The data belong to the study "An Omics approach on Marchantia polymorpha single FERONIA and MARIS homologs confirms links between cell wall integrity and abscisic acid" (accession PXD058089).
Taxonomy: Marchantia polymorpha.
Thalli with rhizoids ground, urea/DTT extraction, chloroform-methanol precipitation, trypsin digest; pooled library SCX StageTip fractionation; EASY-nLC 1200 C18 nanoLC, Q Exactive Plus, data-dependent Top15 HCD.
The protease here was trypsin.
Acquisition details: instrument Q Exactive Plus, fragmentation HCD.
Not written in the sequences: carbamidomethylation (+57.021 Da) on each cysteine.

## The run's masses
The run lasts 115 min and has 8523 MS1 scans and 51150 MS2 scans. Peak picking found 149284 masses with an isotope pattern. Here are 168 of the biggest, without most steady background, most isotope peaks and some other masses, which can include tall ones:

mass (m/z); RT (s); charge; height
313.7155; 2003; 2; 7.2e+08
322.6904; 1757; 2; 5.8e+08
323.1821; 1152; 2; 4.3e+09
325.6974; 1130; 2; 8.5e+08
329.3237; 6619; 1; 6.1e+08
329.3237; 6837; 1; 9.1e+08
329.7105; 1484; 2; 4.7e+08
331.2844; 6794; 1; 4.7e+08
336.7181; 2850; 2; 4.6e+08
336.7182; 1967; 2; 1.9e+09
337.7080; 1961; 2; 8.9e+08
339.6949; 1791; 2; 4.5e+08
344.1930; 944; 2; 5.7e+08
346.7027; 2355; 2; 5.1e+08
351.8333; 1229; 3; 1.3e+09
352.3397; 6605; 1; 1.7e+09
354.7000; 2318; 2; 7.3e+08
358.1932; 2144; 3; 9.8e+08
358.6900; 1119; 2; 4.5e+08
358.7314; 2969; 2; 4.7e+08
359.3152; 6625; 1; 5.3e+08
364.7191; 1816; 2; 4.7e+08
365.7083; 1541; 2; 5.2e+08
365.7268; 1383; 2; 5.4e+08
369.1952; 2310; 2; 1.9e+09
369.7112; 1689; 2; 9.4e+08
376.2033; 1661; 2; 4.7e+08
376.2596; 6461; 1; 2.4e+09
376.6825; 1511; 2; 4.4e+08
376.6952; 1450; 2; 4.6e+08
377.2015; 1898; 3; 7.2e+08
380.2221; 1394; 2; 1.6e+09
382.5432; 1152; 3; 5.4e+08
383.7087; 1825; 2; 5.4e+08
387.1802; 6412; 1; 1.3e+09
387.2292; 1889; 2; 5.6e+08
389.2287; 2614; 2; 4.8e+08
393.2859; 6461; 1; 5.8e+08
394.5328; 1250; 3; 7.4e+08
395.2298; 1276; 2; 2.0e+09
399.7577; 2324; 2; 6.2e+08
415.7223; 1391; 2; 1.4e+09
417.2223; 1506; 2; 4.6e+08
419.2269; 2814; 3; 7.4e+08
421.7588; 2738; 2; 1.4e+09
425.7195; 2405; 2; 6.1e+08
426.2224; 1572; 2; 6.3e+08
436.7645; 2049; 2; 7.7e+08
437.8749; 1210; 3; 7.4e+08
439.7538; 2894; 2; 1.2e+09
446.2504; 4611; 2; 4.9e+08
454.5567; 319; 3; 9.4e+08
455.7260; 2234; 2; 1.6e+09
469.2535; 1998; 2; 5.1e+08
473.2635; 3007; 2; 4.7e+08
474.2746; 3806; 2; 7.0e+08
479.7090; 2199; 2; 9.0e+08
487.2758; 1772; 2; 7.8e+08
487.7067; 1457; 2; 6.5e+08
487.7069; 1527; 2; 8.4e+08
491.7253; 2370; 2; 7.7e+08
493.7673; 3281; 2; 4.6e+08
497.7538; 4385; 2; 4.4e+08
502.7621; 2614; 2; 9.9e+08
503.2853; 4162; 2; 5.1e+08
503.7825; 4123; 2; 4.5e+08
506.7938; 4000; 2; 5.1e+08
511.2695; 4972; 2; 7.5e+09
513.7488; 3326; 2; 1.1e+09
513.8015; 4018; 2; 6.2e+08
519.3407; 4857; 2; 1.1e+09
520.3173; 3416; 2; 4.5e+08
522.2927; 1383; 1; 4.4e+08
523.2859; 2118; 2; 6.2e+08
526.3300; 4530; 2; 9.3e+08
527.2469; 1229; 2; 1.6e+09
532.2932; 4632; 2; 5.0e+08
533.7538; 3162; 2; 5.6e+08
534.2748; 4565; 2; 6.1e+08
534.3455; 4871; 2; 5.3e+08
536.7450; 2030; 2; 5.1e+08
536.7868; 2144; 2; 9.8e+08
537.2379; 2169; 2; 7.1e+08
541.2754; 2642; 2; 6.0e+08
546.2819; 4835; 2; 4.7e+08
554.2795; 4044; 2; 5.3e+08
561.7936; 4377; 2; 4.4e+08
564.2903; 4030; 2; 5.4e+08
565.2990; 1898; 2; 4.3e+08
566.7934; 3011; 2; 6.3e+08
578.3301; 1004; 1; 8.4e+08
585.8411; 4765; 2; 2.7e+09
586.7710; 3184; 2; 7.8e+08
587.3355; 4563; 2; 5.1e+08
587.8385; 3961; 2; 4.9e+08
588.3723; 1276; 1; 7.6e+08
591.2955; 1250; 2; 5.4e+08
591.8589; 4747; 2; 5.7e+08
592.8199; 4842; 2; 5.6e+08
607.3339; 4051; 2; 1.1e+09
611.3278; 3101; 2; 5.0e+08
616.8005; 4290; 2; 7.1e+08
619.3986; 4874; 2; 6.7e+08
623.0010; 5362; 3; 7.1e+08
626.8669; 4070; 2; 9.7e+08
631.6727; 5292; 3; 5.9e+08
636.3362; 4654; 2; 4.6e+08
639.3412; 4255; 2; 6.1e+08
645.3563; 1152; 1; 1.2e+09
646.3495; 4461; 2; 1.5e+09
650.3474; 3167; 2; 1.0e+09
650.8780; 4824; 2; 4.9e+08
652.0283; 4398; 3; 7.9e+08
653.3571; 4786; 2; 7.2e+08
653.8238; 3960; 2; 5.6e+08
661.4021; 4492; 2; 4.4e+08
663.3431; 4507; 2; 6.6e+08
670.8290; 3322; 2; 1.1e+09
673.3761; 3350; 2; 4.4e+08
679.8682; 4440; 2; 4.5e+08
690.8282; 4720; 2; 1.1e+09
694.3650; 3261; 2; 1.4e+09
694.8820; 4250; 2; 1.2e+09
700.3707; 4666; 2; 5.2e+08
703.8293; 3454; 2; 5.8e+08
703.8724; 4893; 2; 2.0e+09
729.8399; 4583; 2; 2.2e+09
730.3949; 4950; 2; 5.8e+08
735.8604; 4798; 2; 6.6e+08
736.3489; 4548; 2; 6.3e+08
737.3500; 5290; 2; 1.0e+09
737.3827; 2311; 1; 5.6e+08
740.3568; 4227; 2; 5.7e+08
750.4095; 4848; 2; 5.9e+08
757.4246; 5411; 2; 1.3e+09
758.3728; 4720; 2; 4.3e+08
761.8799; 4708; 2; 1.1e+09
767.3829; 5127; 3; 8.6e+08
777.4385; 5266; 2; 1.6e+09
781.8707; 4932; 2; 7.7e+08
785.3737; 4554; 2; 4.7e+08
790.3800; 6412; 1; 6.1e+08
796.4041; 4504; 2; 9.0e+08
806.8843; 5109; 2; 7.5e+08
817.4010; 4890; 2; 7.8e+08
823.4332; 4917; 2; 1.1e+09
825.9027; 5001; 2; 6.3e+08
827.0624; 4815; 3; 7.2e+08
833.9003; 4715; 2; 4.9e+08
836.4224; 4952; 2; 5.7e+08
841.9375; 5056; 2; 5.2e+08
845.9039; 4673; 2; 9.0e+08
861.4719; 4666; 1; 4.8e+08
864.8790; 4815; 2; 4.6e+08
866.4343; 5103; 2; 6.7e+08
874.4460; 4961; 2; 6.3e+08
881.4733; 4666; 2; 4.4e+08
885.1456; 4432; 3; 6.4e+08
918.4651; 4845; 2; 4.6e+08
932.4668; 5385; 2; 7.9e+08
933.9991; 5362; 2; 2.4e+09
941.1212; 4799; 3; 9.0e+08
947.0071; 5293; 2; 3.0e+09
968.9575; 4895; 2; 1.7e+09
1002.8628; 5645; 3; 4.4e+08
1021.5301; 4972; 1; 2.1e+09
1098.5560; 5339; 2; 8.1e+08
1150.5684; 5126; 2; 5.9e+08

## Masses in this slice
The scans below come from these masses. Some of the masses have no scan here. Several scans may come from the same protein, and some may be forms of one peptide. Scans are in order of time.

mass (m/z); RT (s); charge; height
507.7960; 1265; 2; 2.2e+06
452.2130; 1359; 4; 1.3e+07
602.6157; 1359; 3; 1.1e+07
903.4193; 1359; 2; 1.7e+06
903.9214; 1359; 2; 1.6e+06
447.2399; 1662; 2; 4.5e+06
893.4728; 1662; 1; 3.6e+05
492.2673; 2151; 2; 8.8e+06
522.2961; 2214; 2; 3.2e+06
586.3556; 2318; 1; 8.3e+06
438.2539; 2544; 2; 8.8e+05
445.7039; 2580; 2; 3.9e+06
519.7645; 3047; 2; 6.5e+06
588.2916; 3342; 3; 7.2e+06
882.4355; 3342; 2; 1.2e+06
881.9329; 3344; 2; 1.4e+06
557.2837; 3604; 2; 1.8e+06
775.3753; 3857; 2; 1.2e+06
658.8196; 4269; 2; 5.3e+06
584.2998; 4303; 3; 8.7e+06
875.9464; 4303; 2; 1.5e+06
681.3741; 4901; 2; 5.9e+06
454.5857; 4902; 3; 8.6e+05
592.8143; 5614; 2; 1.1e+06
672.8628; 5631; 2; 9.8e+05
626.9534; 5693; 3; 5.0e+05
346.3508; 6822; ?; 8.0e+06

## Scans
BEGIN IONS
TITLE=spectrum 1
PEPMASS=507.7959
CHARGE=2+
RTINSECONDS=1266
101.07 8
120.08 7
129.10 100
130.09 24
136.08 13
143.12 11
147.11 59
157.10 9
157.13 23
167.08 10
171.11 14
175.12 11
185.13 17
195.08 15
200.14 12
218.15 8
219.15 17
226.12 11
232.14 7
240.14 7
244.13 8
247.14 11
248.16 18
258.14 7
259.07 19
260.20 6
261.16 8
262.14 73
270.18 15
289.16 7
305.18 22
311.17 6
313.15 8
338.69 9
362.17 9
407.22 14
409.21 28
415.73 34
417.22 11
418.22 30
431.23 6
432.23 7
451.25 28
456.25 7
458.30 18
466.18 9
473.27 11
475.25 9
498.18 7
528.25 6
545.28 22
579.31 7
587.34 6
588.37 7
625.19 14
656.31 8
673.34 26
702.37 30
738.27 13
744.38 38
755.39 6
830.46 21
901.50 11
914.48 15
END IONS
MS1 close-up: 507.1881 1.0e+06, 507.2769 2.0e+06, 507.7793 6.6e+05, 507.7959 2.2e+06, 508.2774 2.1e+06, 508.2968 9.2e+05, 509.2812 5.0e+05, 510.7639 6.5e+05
First choice: LAKDEPTLK - confident, 99%
Source protein: Lipoyl synthase, mitochondrial (MARPO_0013s0196, A0A2R6XIR1)
Matched peaks: 147.11 = y1, 260.20 = y2, 458.30 = y4, 587.34 = y5, 702.37 = y6, 830.46 = y7, 415.73 = y7(2+), 901.50 = y8, 451.25 = y8(2+), 185.13 = b2, 755.39 = b7, 129.10 = y1-18, 130.09 = y1-17, 407.22 = y7-17(2+), 157.13 = a2

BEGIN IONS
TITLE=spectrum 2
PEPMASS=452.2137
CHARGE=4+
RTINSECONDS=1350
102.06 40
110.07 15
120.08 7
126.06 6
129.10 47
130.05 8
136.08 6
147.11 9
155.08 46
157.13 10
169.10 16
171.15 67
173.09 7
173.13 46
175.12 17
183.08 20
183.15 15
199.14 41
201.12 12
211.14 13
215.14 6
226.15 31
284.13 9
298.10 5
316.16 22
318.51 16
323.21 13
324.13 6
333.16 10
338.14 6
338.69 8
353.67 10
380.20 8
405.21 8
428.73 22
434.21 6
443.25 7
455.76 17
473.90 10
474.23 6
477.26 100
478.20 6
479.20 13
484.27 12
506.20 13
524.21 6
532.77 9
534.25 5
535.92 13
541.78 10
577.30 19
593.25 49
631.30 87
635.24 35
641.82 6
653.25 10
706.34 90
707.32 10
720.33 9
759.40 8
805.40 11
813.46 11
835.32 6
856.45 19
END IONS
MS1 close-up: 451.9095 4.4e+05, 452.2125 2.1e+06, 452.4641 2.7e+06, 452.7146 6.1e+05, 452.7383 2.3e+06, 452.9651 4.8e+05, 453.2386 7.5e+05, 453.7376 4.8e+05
First choice: EADAHEAEPPKPETER - confident, 99%
Source protein: RING-type domain-containing protein (AXG93_2550s1060, A0A176VLC9)
Matched peaks: 175.12 = y1, 405.21 = y3, 534.25 = y4, 631.30 = y5, 316.16 = y5(2+), 759.40 = y6, 380.20 = y6(2+), 856.45 = y7, 428.73 = y7(2+), 477.26 = y8(2+), 318.51 = y8(3+), 577.30 = y10(2+), 641.82 = y11(2+), 473.90 = y12(3+), 535.92 = y14(3+), 524.21 = b5, 653.25 = b6, 532.77 = y9-18(2+), 183.08 = b2-18, 298.10 = b3-18, 506.20 = b5-18, 635.24 = b6-18, 835.32 = b8-18, 102.06 = a1, 173.09 = a2, 226.15 = internal PK, 323.21 = internal PPK, 324.13 = internal DAH, 338.14 = internal AHE, 110.07 = H immonium

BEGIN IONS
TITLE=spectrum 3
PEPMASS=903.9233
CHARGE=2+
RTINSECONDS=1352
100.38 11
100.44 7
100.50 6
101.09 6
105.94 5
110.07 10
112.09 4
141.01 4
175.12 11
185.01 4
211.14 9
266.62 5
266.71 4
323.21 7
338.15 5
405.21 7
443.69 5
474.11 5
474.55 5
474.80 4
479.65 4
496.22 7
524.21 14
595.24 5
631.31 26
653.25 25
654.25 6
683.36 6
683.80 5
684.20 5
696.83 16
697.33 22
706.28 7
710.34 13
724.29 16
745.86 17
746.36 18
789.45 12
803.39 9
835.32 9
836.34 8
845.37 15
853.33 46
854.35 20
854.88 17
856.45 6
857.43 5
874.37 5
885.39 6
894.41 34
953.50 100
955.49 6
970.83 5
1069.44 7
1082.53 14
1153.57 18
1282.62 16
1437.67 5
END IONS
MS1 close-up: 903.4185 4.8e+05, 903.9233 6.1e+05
First choice: EADAHEAEPPKPETER picked at isotope +1 - confident, 99%
Source protein: RING-type domain-containing protein (AXG93_2550s1060, A0A176VLC9)
Matched peaks: 175.12 = y1, 405.21 = y3, 631.31 = y5, 856.45 = y7, 953.50 = y8, 1082.53 = y9, 1153.57 = y10, 1282.62 = y11, 710.34 = y12(2+), 745.86 = y13(2+), 803.39 = y14(2+), 524.21 = b5, 653.25 = b6, 724.29 = b7, 853.33 = b8, 706.28 = b7-18, 835.32 = b8-18, 496.22 = a5, 894.41 = parent-18(2+), 323.21 = internal PPK, 338.15 = internal AHE, 110.07 = H immonium, 112.09 = R-17 immonium, 746.36 = y13(2+)+i

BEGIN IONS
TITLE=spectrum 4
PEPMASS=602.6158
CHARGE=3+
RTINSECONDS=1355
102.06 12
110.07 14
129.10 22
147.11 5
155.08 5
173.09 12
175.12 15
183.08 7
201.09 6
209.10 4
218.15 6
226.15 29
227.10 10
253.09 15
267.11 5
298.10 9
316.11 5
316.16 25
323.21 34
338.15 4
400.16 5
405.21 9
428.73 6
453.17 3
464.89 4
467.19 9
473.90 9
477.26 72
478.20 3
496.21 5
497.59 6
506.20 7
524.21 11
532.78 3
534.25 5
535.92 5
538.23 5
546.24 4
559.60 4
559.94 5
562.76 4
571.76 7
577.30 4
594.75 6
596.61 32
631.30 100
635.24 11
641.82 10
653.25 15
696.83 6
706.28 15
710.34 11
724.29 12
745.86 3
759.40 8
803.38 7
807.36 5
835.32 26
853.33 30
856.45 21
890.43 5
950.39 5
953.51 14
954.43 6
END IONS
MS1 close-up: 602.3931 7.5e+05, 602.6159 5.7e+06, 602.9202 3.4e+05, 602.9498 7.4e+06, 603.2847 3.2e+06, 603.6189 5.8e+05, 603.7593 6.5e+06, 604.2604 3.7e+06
Same neutral mass as scan 2, in a different charge state and at about the same time. Shared peaks include that scan's y5(2+), y6, y7, y7(2+), y8(2+), y10(2+), y11(2+) and y14(3+).
First choice: EADAHEAEPPKPETER - confident, 99%
Source protein: RING-type domain-containing protein (AXG93_2550s1060, A0A176VLC9)
Matched peaks: 175.12 = y1, 405.21 = y3, 534.25 = y4, 631.30 = y5, 316.16 = y5(2+), 759.40 = y6, 856.45 = y7, 428.73 = y7(2+), 953.51 = y8, 477.26 = y8(2+), 577.30 = y10(2+), 641.82 = y11(2+), 710.34 = y12(2+), 745.86 = y13(2+), 803.38 = y14(2+), 535.92 = y14(3+), 559.60 = y15(3+), 201.09 = b2, 316.11 = b3, 524.21 = b5, 653.25 = b6, 724.29 = b7, 853.33 = b8, 950.39 = b9, 532.78 = y9-18(2+), 183.08 = b2-18, 298.10 = b3-18, 506.20 = b5-18, 635.24 = b6-18, 706.28 = b7-18, 835.32 = b8-18, 807.36 = b15-18(2+), 102.06 = a1, 173.09 = a2, 496.21 = a5, 596.61 = parent-18(3+), 209.10 = internal AH, 226.15 = internal PK, 227.10 = internal EP, 267.11 = internal HE, 323.21 = internal PPK, 338.15 = internal AHE, 453.17 = internal DAHE, 467.19 = internal HEAE, 110.07 = H immonium, 559.94 = y15(3+)+i

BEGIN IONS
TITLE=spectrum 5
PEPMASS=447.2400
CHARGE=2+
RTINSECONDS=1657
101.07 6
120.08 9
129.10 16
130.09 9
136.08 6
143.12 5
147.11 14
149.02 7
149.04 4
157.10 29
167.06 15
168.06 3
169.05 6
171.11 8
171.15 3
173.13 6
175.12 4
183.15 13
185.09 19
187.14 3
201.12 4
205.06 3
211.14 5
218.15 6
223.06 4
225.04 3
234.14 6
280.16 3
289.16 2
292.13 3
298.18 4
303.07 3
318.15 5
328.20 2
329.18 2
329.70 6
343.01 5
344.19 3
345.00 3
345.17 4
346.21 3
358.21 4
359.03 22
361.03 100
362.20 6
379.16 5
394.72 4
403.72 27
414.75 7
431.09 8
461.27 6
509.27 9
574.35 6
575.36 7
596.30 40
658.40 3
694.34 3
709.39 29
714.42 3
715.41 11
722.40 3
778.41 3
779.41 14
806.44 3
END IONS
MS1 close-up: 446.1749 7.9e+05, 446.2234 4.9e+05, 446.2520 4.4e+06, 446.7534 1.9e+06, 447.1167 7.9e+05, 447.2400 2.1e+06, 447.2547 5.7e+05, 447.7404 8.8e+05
First choice: SPLSYQAK - confident, 99%
Source protein: Uncharacterized protein (Mp_5g05860, A0AAF6BFD7)
Matched peaks: 147.11 = y1, 218.15 = y2, 509.27 = y4, 596.30 = y5, 709.39 = y6, 806.44 = y7, 403.72 = y7(2+), 185.09 = b2, 298.18 = b3, 129.10 = y1-18, 130.09 = y1-17, 201.12 = y2-17, 328.20 = y3-18, 329.18 = y3-17, 394.72 = y7-18(2+), 280.16 = b3-18, 157.10 = a2, 379.16 = internal SYQ, 101.07 = Q immonium, 136.08 = Y immonium

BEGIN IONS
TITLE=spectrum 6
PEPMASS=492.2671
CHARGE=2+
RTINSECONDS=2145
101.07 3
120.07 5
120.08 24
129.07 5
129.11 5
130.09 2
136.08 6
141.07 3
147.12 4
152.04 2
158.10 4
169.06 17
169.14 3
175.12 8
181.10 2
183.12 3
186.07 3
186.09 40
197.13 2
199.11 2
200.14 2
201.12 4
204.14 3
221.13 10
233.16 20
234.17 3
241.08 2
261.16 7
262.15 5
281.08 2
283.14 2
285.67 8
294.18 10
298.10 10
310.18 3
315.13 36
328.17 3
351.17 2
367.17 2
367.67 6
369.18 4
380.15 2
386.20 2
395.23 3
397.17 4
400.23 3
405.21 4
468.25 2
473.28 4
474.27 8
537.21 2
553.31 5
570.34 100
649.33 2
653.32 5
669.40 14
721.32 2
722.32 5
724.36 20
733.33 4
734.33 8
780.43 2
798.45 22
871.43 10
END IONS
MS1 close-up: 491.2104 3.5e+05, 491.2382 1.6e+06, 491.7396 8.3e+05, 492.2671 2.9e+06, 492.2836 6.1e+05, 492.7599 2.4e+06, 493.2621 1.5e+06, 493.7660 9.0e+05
First choice: GQEVPGAGLR - confident, 99%
Source protein: RING-type domain-containing protein (AXG93_2550s1060, A0A176VLC9)
Matched peaks: 473.28 = y5, 570.34 = y6, 285.67 = y6(2+), 669.40 = y7, 798.45 = y8, 315.13 = b3, 553.31 = y6-17, 780.43 = y8-18, 298.10 = b3-17, 397.17 = b4-17

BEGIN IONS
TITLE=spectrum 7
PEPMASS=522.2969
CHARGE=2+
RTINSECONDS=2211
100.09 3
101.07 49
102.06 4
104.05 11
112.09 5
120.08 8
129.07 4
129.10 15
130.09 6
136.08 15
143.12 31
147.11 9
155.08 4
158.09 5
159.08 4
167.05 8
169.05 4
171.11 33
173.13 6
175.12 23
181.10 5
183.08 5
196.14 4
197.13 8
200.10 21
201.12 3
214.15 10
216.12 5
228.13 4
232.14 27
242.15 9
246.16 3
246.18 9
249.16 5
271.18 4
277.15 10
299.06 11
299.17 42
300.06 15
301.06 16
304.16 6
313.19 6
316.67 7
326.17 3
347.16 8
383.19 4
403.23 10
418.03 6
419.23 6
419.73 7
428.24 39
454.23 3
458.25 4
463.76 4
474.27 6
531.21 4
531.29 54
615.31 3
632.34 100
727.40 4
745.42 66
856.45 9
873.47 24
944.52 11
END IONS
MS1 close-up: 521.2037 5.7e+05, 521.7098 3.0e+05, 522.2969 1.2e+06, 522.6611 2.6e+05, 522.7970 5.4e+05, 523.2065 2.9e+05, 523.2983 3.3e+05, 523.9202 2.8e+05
First choice: VAQLTGAVER - confident, 99%
Source protein: RRM domain-containing protein (Mp_7g14510, A0AAF6BZK4)
Matched peaks: 175.12 = y1, 304.16 = y2, 403.23 = y3, 474.27 = y4, 531.29 = y5, 632.34 = y6, 316.67 = y6(2+), 745.42 = y7, 873.47 = y8, 944.52 = y9, 171.11 = b2, 299.17 = b3, 158.09 = y1-17, 615.31 = y6-17, 727.40 = y7-18, 856.45 = y8-17, 428.24 = y8-18(2+), 463.76 = y9-18(2+), 143.12 = a2, 271.18 = a3, 129.07 = internal GA, 159.08 = internal TG, 200.10 = internal AQ, 214.15 = internal QL-28, 228.13 = internal GAV, 242.15 = internal QL, 313.19 = internal AQL, 101.07 = Q immonium, 102.06 = E immonium, 112.09 = R-17 immonium

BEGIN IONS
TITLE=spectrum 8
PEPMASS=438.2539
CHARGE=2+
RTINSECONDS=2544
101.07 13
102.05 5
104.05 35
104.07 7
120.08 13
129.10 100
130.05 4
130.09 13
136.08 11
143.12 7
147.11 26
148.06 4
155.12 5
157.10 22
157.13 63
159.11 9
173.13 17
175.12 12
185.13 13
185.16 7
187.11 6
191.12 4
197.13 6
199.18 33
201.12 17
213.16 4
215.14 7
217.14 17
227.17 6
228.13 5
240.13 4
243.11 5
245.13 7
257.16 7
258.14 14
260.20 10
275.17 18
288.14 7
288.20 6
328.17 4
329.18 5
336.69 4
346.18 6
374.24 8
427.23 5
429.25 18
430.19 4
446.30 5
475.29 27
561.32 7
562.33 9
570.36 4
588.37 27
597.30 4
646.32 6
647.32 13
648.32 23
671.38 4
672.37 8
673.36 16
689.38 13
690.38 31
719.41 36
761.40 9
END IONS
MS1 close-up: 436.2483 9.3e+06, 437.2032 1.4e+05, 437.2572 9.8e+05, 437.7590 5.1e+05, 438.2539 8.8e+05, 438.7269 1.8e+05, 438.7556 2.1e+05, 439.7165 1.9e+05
First choice: GVMLTVQK - confident, 99%
Source protein: N-alpha-acetyltransferase 40 (AXG93_3575s1010, A0A176WBC7)
Matched peaks: 147.11 = y1, 275.17 = y2, 374.24 = y3, 475.29 = y4, 588.37 = y5, 719.41 = y6, 157.10 = b2, 288.14 = b3, 130.09 = y1-17, 257.16 = y2-18, 258.14 = y2-17, 570.36 = y5-18, 129.10 = a2, 429.25 = parent-18(2+), 173.13 = internal TV-28, 197.13 = internal LT-18, 201.12 = internal TV, 215.14 = internal LT, 217.14 = internal ML-28, 228.13 = internal VQ, 245.13 = internal ML, 328.17 = internal MLT-18, 329.18 = internal TVQ, 346.18 = internal MLT, 101.07 = Q immonium, 104.05 = M immonium

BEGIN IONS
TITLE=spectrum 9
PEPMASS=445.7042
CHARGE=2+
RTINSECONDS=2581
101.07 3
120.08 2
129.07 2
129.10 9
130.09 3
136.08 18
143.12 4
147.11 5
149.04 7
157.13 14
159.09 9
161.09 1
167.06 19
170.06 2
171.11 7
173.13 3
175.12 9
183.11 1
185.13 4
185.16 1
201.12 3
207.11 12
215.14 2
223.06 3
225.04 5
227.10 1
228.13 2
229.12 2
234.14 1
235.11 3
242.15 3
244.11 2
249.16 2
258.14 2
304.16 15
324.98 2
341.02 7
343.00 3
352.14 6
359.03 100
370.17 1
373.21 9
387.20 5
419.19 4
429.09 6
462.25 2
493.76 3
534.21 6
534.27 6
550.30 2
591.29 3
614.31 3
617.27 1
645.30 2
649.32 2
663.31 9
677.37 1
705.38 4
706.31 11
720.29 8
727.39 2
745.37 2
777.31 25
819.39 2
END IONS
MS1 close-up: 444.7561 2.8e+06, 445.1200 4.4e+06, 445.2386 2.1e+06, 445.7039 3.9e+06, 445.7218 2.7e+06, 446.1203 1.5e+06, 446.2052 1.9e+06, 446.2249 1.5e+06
First choice: LGWDDER - confident, 99%
Source protein: RING-type domain-containing protein (AXG93_2550s1060, A0A176VLC9)
Matched peaks: 175.12 = y1, 304.16 = y2, 419.19 = y3, 534.21 = y4, 720.29 = y5, 777.31 = y6, 171.11 = b2, 352.14 = y5-17(2+), 143.12 = a2, 159.09 = W immonium
Probable second peptide in the scan: AGVEFPDR, 2+, precursor 445.72. Ions: 129.07 = b2, 228.13 = b3, 387.20 = y3, 534.27 = y4, 663.31 = y5, 819.39 = y7

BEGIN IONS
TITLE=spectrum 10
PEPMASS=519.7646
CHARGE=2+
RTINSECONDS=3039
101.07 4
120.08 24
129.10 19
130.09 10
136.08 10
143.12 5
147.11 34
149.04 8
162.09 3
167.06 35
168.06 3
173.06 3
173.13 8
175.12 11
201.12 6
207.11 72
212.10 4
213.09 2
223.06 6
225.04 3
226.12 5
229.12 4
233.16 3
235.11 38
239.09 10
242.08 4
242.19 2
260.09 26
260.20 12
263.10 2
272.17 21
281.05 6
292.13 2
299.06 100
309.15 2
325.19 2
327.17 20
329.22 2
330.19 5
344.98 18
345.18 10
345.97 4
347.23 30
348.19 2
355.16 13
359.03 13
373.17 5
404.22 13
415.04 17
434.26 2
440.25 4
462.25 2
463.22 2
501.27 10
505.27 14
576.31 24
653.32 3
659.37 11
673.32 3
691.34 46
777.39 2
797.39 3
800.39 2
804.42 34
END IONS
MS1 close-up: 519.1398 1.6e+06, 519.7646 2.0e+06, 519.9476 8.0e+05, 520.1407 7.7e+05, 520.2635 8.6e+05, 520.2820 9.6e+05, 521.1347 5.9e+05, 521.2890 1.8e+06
First choice: SFLDATGTAR - confident, 99%
Source protein: RING-type domain-containing protein (AXG93_2550s1060, A0A176VLC9)
Matched peaks: 175.12 = y1, 404.22 = y4, 505.27 = y5, 576.31 = y6, 691.34 = y7, 804.42 = y8, 235.11 = b2, 348.19 = b3, 463.22 = b4, 673.32 = y7-18, 207.11 = a2, 120.08 = F immonium

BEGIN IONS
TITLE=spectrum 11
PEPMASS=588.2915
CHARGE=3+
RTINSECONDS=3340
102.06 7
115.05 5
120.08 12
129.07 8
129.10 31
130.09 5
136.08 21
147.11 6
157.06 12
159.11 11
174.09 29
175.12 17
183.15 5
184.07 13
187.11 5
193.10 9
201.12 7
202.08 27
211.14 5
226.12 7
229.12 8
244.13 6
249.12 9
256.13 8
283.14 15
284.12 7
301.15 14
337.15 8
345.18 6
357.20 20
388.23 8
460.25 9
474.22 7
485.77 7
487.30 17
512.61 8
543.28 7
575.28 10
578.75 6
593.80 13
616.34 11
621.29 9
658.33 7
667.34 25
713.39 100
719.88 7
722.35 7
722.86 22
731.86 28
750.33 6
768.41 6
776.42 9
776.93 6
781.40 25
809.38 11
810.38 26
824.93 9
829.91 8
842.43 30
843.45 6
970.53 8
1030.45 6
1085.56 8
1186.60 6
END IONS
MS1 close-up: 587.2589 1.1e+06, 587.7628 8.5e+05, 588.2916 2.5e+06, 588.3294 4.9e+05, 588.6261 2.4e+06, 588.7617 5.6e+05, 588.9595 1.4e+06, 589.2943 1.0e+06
First choice: NSVEFTDKEPEVNVR - confident, 99%
Source protein: RRM domain-containing protein (AXG93_3040s1350, A0A176VZU7)
Matched peaks: 175.12 = y1, 388.23 = y3, 487.30 = y4, 616.34 = y5, 713.39 = y6, 357.20 = y6(2+), 842.43 = y7, 970.53 = y8, 485.77 = y8(2+), 1085.56 = y9, 543.28 = y9(2+), 1186.60 = y10, 593.80 = y10(2+), 667.34 = y11(2+), 731.86 = y12(2+), 781.40 = y13(2+), 202.08 = b2, 301.15 = b3, 658.33 = y11-18(2+), 722.86 = y12-18(2+), 184.07 = b2-18, 283.14 = b3-18, 284.12 = b3-17, 174.09 = a2, 159.11 = internal SV-28, 187.11 = internal SV, 201.12 = internal VE-28, 229.12 = internal VE, 244.13 = internal DK, 249.12 = internal FT, 345.18 = internal TDK, 474.22 = internal TDKE, 102.06 = E immonium, 120.08 = F immonium

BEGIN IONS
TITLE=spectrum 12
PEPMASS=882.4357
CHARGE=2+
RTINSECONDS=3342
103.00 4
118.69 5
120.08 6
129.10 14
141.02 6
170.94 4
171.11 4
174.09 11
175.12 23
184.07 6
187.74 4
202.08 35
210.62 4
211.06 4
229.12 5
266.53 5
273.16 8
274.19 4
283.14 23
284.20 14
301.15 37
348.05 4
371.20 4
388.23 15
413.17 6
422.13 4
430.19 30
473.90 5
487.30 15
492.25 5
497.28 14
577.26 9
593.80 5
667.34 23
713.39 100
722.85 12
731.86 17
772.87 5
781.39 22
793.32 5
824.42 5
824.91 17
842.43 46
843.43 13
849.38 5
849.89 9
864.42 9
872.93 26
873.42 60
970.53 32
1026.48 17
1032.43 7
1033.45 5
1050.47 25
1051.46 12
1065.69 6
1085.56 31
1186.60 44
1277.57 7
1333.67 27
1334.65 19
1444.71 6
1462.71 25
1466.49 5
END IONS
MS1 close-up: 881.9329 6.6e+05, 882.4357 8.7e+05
First choice: NSVEFTDKEPEVNVR picked at isotope +1 - confident, 99%
Source protein: RRM domain-containing protein (AXG93_3040s1350, A0A176VZU7)
Matched peaks: 175.12 = y1, 388.23 = y3, 487.30 = y4, 713.39 = y6, 842.43 = y7, 970.53 = y8, 1085.56 = y9, 1186.60 = y10, 593.80 = y10(2+), 1333.67 = y11, 667.34 = y11(2+), 1462.71 = y12, 731.86 = y12(2+), 781.39 = y13(2+), 824.91 = y14(2+), 202.08 = b2, 301.15 = b3, 430.19 = b4, 577.26 = b5, 1050.47 = b9, 371.20 = y3-17, 824.42 = y7-18, 1444.71 = y12-18, 722.85 = y12-18(2+), 184.07 = b2-18, 283.14 = b3-18, 413.17 = b4-17, 1033.45 = b9-17, 174.09 = a2, 273.16 = a3, 872.93 = parent-18(2+), 873.42 = parent-17(2+), 229.12 = internal VE, 492.25 = internal FTDK, 120.08 = F immonium

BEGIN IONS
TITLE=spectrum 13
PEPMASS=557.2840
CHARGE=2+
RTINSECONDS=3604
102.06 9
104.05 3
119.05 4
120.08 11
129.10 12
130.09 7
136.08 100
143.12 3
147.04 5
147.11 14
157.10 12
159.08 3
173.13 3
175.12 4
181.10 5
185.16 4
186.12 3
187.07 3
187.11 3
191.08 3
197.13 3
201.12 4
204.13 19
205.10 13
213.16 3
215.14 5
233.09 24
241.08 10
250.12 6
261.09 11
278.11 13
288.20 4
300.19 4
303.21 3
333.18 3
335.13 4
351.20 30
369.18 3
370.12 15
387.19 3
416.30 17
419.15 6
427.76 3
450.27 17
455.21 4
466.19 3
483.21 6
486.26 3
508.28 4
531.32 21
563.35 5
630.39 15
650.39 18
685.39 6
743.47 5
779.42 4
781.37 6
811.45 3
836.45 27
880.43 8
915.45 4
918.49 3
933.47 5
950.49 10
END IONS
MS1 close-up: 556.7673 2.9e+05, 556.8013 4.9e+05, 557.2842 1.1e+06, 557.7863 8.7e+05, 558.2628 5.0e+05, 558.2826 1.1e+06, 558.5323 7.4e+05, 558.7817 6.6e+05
First choice: YNGESIVFGK - confident, 99%
Source protein: RRM domain-containing protein (AXG93_3040s1350, A0A176VZU7)
Matched peaks: 147.11 = y1, 204.13 = y2, 351.20 = y3, 450.27 = y4, 563.35 = y5, 650.39 = y6, 836.45 = y8, 950.49 = y9, 278.11 = b2, 335.13 = b3, 129.10 = y1-18, 130.09 = y1-17, 186.12 = y2-18, 187.11 = y2-17, 933.47 = y9-17, 261.09 = b2-17, 250.12 = a2, 159.08 = internal GE-28, 173.13 = internal SI-28, 185.16 = internal IV-28, 187.07 = internal GE, 201.12 = internal SI, 213.16 = internal IV, 300.19 = internal SIV, 387.19 = internal GESI, 102.06 = E immonium, 120.08 = F immonium, 136.08 = Y immonium

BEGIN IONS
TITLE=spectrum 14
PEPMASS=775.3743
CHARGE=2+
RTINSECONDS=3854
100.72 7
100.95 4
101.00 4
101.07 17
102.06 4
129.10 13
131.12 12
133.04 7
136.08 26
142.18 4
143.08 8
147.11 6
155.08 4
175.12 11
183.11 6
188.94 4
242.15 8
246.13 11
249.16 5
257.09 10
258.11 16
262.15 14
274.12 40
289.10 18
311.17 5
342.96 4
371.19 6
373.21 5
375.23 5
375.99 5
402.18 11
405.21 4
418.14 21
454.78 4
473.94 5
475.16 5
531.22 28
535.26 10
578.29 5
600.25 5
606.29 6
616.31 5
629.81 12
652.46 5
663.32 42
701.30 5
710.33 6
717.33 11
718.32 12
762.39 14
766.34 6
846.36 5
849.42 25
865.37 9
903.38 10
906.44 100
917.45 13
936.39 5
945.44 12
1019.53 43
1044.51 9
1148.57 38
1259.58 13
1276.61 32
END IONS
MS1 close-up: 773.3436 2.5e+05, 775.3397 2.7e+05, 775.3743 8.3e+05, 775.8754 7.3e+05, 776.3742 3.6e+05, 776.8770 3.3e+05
First choice: ICQELGSVGACISR - confident, 99%
Source protein: Uncharacterized protein (Mp_5g05860, A0AAF6BFD7)
Matched peaks: 175.12 = y1, 262.15 = y2, 375.23 = y3, 535.26 = y4, 606.29 = y5, 663.32 = y6, 762.39 = y7, 849.42 = y8, 906.44 = y9, 1019.53 = y10, 1148.57 = y11, 1276.61 = y12, 274.12 = b2, 402.18 = b3, 531.22 = b4, 1259.58 = y12-17, 629.81 = y12-18(2+), 710.33 = y13-17(2+), 246.13 = a2, 258.11 = internal QE, 289.10 = internal CQ, 371.19 = internal QEL, 418.14 = internal CQE, 101.07 = Q immonium, 102.06 = E immonium, 133.04 = C(cam) immonium

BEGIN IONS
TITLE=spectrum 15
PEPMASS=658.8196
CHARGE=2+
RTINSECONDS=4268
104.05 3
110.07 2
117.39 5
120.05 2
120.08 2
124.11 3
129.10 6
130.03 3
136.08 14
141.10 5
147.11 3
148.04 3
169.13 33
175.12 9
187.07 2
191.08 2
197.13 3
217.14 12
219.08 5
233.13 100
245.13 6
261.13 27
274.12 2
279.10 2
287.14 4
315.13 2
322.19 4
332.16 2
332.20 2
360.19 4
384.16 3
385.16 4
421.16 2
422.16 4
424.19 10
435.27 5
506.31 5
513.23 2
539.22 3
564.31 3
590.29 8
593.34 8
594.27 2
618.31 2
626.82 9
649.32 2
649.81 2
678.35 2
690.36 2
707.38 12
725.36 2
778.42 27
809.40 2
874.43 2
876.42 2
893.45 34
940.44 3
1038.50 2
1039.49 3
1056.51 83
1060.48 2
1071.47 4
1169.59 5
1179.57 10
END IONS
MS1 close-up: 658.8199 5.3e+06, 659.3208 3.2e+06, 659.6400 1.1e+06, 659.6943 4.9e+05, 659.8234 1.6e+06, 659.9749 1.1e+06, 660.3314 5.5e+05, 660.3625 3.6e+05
First choice: M(ox)IYDANSALFR - confident, 99%
Source protein: Wound-responsive family protein (AXG93_4698s1230, A0A176VJ82)
Matched peaks: 175.12 = y1, 322.19 = y2, 435.27 = y3, 506.31 = y4, 593.34 = y5, 707.38 = y6, 778.42 = y7, 893.45 = y8, 1056.51 = y9, 1169.59 = y10, 261.13 = b2, 424.19 = b3, 539.22 = b4, 690.36 = y6-17, 876.42 = y8-17, 1038.50 = y9-18, 197.13 = b2-64, 360.19 = b3-64, 120.05 = a1, 233.13 = a2, 626.82 = parent-64(2+), 649.81 = parent-18(2+), 187.07 = internal DA, 279.10 = internal YD, 332.20 = internal ALF, 104.05 = M immonium, 120.08 = F immonium, 136.08 = Y immonium

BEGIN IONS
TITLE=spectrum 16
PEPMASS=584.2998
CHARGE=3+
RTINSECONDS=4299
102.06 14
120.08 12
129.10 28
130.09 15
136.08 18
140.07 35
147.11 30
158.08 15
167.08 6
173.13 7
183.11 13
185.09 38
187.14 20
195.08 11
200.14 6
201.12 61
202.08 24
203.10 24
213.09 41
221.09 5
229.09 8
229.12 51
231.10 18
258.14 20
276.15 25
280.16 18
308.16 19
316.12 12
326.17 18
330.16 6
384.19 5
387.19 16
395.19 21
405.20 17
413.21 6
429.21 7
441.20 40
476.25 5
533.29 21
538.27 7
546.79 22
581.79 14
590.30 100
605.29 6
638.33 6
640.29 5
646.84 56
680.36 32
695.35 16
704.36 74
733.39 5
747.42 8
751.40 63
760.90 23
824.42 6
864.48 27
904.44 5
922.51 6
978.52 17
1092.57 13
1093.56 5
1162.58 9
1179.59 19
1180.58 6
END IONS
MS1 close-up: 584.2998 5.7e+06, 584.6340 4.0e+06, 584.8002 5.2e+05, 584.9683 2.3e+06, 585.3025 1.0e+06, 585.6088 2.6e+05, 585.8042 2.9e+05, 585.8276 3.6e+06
First choice: ETLDLSNNLAFKEEK - confident, 99%
Source protein: RING-type domain-containing protein (AXG93_2550s1060, A0A176VLC9)
Matched peaks: 147.11 = y1, 276.15 = y2, 405.20 = y3, 203.10 = y3(2+), 533.29 = y4, 680.36 = y5, 751.40 = y6, 864.48 = y7, 978.52 = y8, 1092.57 = y9, 546.79 = y9(2+), 1179.59 = y10, 590.30 = y10(2+), 646.84 = y11(2+), 704.36 = y12(2+), 760.90 = y13(2+), 231.10 = b2, 129.10 = y1-18, 130.09 = y1-17, 258.14 = y2-18, 387.19 = y3-18, 733.39 = y6-18, 538.27 = y9-17(2+), 1162.58 = y10-17, 581.79 = y10-17(2+), 638.33 = y11-17(2+), 695.35 = y12-18(2+), 213.09 = b2-18, 326.17 = b3-18, 441.20 = b4-18, 102.06 = a1, 173.13 = internal LS-28, 183.11 = internal LS-18, 201.12 = internal LS, 202.08 = internal SN, 229.09 = internal NN, 229.12 = internal LD, 316.12 = internal SNN, 330.16 = internal TLD, 429.21 = internal LSNN, 476.25 = internal AFKE, 120.08 = F immonium

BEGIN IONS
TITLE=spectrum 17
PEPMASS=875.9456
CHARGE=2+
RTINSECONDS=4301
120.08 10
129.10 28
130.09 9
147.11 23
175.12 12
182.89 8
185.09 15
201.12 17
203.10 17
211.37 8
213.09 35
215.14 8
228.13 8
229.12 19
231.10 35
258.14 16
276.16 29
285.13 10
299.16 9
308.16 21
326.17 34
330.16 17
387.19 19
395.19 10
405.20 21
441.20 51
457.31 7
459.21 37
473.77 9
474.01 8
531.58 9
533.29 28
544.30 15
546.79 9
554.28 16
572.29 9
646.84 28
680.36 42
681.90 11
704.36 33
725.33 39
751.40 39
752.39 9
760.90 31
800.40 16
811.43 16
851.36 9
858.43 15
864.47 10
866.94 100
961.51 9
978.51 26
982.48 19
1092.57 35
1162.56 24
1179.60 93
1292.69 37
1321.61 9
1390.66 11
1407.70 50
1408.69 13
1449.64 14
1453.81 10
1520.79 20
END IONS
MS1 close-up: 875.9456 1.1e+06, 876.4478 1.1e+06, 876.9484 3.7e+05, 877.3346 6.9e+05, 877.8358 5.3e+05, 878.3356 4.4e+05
The same neutral mass as scan 16, in a different charge state and at about the same time. Shared peaks include that scan's y7, y8, y9, y9(2+), y10, y11(2+), y12(2+) and y13(2+).
First choice: ETLDLSNNLAFKEEK - confident, 99%
Source protein: RING-type domain-containing protein (AXG93_2550s1060, A0A176VLC9)
Matched peaks: 147.11 = y1, 276.16 = y2, 405.20 = y3, 533.29 = y4, 680.36 = y5, 751.40 = y6, 864.47 = y7, 978.51 = y8, 1092.57 = y9, 546.79 = y9(2+), 1179.60 = y10, 1292.69 = y11, 646.84 = y11(2+), 1407.70 = y12, 704.36 = y12(2+), 1520.79 = y13, 760.90 = y13(2+), 811.43 = y14(2+), 231.10 = b2, 459.21 = b4, 572.29 = b5, 129.10 = y1-18, 130.09 = y1-17, 258.14 = y2-18, 387.19 = y3-18, 1162.56 = y10-17, 1390.66 = y12-17, 752.39 = y13-17(2+), 213.09 = b2-18, 326.17 = b3-18, 441.20 = b4-18, 554.28 = b5-18, 982.48 = b9-18, 203.10 = a2, 544.30 = a5, 866.94 = parent-18(2+), 201.12 = internal LS, 215.14 = internal TL, 228.13 = internal NL, 229.12 = internal LD, 330.16 = internal TLD, 120.08 = F immonium

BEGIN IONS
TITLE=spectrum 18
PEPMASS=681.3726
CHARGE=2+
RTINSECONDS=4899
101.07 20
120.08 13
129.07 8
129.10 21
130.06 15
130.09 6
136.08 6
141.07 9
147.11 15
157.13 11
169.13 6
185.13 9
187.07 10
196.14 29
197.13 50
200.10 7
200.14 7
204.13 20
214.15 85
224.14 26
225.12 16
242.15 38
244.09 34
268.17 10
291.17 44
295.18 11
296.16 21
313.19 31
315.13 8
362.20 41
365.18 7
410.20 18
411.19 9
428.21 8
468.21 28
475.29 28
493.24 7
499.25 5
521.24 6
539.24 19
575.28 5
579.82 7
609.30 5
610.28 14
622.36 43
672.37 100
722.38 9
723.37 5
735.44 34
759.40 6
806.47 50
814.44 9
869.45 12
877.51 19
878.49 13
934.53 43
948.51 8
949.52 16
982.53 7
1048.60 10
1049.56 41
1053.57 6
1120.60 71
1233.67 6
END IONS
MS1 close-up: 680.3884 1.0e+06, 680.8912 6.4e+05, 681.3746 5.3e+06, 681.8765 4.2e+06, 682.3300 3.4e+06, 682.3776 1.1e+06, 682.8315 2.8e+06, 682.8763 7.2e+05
First choice: QLADGAALFLASGK - confident, 99%
Source protein: RING-type domain-containing protein (AXG93_2550s1060, A0A176VLC9)
Matched peaks: 147.11 = y1, 204.13 = y2, 291.17 = y3, 362.20 = y4, 475.29 = y5, 622.36 = y6, 735.44 = y7, 806.47 = y8, 877.51 = y9, 934.53 = y10, 1049.56 = y11, 1120.60 = y12, 242.15 = b2, 313.19 = b3, 428.21 = b4, 129.10 = y1-18, 130.09 = y1-17, 224.14 = b2-18, 225.12 = b2-17, 295.18 = b3-18, 296.16 = b3-17, 410.20 = b4-18, 411.19 = b4-17, 468.21 = b5-17, 539.24 = b6-17, 609.30 = b7-18, 610.28 = b7-17, 722.38 = b8-18, 723.37 = b8-17, 869.45 = b9-18, 982.53 = b10-18, 1053.57 = b11-18, 101.07 = a1, 214.15 = a2, 672.37 = parent-18(2+), 129.07 = internal GA, 157.13 = internal LA-28, 185.13 = internal LA, 187.07 = internal AD, 200.10 = internal GAA, 244.09 = internal ADG, 315.13 = internal ADGA, 120.08 = F immonium

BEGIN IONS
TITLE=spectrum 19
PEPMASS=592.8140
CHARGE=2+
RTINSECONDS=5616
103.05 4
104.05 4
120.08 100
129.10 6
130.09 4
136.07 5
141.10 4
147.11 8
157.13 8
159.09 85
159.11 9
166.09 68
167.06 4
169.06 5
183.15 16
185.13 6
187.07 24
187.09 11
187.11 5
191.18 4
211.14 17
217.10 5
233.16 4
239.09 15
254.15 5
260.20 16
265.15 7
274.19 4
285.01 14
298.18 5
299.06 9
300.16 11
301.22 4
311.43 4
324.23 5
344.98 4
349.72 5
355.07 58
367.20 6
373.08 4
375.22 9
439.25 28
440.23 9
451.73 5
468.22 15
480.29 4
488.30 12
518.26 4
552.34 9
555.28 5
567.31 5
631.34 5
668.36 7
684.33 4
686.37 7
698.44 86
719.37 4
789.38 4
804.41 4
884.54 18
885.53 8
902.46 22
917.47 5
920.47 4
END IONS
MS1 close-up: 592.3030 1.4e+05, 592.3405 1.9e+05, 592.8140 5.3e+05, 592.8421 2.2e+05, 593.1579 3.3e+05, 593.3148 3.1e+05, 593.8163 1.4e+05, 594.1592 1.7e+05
First choice: LPLSSSTFSVF - fairly confident, 85%; something unlisted - doubtful, 15%
Source protein: AP complex subunit sigma (Mp_6g09610, A0AAF6BQA3)
Matched peaks: 166.09 = y1, 265.15 = y2, 211.14 = b2, 324.23 = b3, 686.37 = b7, 920.47 = b9, 480.29 = b5-18, 567.31 = b6-18, 668.36 = b7-18, 902.46 = b9-18, 183.15 = a2, 298.18 = internal PLS, 120.08 = F immonium
Probable second peptide in the scan: EGLWPILDLK, 2+, precursor 592.34. Ions: 147.11 = y1, 187.07 = b2, 260.20 = y2, 300.16 = b3, 375.22 = y3, 488.30 = y4, 698.44 = y6

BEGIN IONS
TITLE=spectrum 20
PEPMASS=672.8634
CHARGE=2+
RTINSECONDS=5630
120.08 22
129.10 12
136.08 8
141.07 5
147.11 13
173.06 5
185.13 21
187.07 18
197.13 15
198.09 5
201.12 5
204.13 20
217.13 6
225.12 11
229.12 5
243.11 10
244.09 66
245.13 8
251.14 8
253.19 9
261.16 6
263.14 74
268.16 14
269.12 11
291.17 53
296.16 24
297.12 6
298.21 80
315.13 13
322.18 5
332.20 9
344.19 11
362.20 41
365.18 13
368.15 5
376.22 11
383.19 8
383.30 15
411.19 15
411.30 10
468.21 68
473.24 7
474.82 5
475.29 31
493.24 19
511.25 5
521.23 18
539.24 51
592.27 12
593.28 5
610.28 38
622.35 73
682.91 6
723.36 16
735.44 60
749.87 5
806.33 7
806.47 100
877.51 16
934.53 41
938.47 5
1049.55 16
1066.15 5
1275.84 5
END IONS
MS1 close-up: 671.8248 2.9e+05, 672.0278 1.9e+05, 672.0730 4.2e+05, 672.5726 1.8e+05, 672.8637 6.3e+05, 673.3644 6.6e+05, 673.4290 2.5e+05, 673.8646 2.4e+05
Against scan 18, the neutral mass is about 17.02 Da lighter. Shared peaks include that scan's y4, y5, y6, y7, y8, y9, y10 and y11. Moved by the same mass: that scan's b3 to 296.16, b4 to 411.19.
First choice: (pyro)-QLADGAALFLASGK - confident, 99%
Source protein: RING-type domain-containing protein (AXG93_2550s1060, A0A176VLC9)
Matched peaks: 147.11 = y1, 204.13 = y2, 291.17 = y3, 362.20 = y4, 475.29 = y5, 622.35 = y6, 735.44 = y7, 806.47 = y8, 877.51 = y9, 934.53 = y10, 1049.55 = y11, 225.12 = b2, 296.16 = b3, 411.19 = b4, 468.21 = b5, 539.24 = b6, 610.28 = b7, 723.36 = b8, 129.10 = y1-18, 344.19 = y4-18, 521.23 = b6-18, 592.27 = b7-18, 197.13 = a2, 268.16 = a3, 383.19 = a4, 511.25 = a6, 173.06 = internal DG, 185.13 = internal LA, 187.07 = internal AD, 244.09 = internal ADG, 261.16 = internal LF, 315.13 = internal ADGA, 332.20 = internal ALF, 120.08 = F immonium

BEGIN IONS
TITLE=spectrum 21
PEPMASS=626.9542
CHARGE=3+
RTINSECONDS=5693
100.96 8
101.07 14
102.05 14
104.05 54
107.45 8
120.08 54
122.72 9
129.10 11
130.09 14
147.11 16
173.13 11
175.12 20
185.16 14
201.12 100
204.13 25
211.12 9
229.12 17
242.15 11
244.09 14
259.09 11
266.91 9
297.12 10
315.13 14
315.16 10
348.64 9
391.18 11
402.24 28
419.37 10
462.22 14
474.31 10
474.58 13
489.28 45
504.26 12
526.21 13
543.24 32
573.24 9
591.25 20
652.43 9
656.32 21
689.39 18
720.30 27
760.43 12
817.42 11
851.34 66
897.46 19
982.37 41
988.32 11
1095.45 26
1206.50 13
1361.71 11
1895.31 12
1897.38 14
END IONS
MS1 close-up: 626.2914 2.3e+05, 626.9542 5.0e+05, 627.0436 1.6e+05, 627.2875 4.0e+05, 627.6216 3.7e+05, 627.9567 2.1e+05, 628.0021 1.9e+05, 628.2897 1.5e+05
First choice: DIENALQLMMEEEEGK - confident, 99%
Source protein: Glycosyltransferase (Mp_3g20540, A0AAF6B2Y7)
Matched peaks: 147.11 = y1, 204.13 = y2, 462.22 = y4, 591.25 = y5, 720.30 = y6, 851.34 = y7, 1095.45 = y9, 229.12 = b2, 543.24 = b5, 656.32 = b6, 897.46 = b8, 129.10 = y1-18, 130.09 = y1-17, 315.16 = y3-18, 573.24 = y5-18, 1206.50 = y10-17, 526.21 = b5-17, 201.12 = a2, 242.15 = internal LQ, 244.09 = internal EN, 259.09 = internal EE, 297.12 = internal ENA-18, 315.13 = internal ENA, 101.07 = Q immonium, 102.05 = E immonium, 104.05 = M immonium

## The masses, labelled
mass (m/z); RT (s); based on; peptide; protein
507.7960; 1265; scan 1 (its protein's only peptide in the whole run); LAKDEPTLK; Lipoyl synthase, mitochondrial (A0A2R6XIR1) (rests on one peptide)
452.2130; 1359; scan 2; EADAHEAEPPKPETER; RING-type domain-containing protein (A0A176VLC9)
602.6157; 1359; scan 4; EADAHEAEPPKPETER; RING-type domain-containing protein (A0A176VLC9)
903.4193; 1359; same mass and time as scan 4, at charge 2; EADAHEAEPPKPETER; RING-type domain-containing protein (A0A176VLC9)
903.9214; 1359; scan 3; EADAHEAEPPKPETER picked at isotope +1; RING-type domain-containing protein (A0A176VLC9)
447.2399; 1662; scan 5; SPLSYQAK; Uncharacterized protein (A0AAF6BFD7)
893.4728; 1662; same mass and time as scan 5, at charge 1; SPLSYQAK; Uncharacterized protein (A0AAF6BFD7)
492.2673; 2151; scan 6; GQEVPGAGLR; RING-type domain-containing protein (A0A176VLC9)
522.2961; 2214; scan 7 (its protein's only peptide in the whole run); VAQLTGAVER; RRM domain-containing protein (A0AAF6BZK4) (rests on one peptide)
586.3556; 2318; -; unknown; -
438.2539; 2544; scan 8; GVMLTVQK; N-alpha-acetyltransferase 40 (A0A176WBC7)
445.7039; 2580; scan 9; LGWDDER; RING-type domain-containing protein (A0A176VLC9)
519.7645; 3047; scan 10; SFLDATGTAR; RING-type domain-containing protein (A0A176VLC9)
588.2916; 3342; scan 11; NSVEFTDKEPEVNVR; RRM domain-containing protein (A0A176VZU7)
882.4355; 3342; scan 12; NSVEFTDKEPEVNVR picked at isotope +1; RRM domain-containing protein (A0A176VZU7)
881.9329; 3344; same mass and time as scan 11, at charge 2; NSVEFTDKEPEVNVR; RRM domain-containing protein (A0A176VZU7)
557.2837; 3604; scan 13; YNGESIVFGK; RRM domain-containing protein (A0A176VZU7)
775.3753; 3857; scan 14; ICQELGSVGACISR; Uncharacterized protein (A0AAF6BFD7)
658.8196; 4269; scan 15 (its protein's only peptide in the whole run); M(ox)IYDANSALFR; Wound-responsive family protein (A0A176VJ82) (rests on one peptide)
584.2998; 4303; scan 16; ETLDLSNNLAFKEEK; RING-type domain-containing protein (A0A176VLC9)
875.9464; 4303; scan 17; ETLDLSNNLAFKEEK; RING-type domain-containing protein (A0A176VLC9)
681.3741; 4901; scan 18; QLADGAALFLASGK; RING-type domain-containing protein (A0A176VLC9)
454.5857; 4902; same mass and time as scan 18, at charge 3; QLADGAALFLASGK; RING-type domain-containing protein (A0A176VLC9)
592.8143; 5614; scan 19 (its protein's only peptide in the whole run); LPLSSSTFSVF; AP complex subunit sigma (A0AAF6BQA3) (rests on one peptide)
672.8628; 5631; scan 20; (pyro)-QLADGAALFLASGK; RING-type domain-containing protein (A0A176VLC9)
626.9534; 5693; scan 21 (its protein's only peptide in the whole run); DIENALQLMMEEEEGK; Glycosyltransferase (A0AAF6B2Y7) (rests on one peptide)
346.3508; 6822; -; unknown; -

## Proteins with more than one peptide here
- Scans 2, 3, 4, 6, 9, 10, 16, 17, 18 and 20: 6 peptides of RING-type domain-containing protein (AXG93_2550s1060, A0A176VLC9). These scans cover residues 112-121, 156-171, 204-227, 324-338 and 460-466 of its 899 residues.
- Scans 5 and 14: 2 peptides of Uncharacterized protein (Mp_5g05860, A0AAF6BFD7). These scans cover residues 61-68 and 120-133 of its 520 residues.
- Scans 11, 12 and 13: 2 peptides of RRM domain-containing protein (AXG93_3040s1350, A0A176VZU7). These scans cover residues 225-234 and 470-484 of its 579 residues.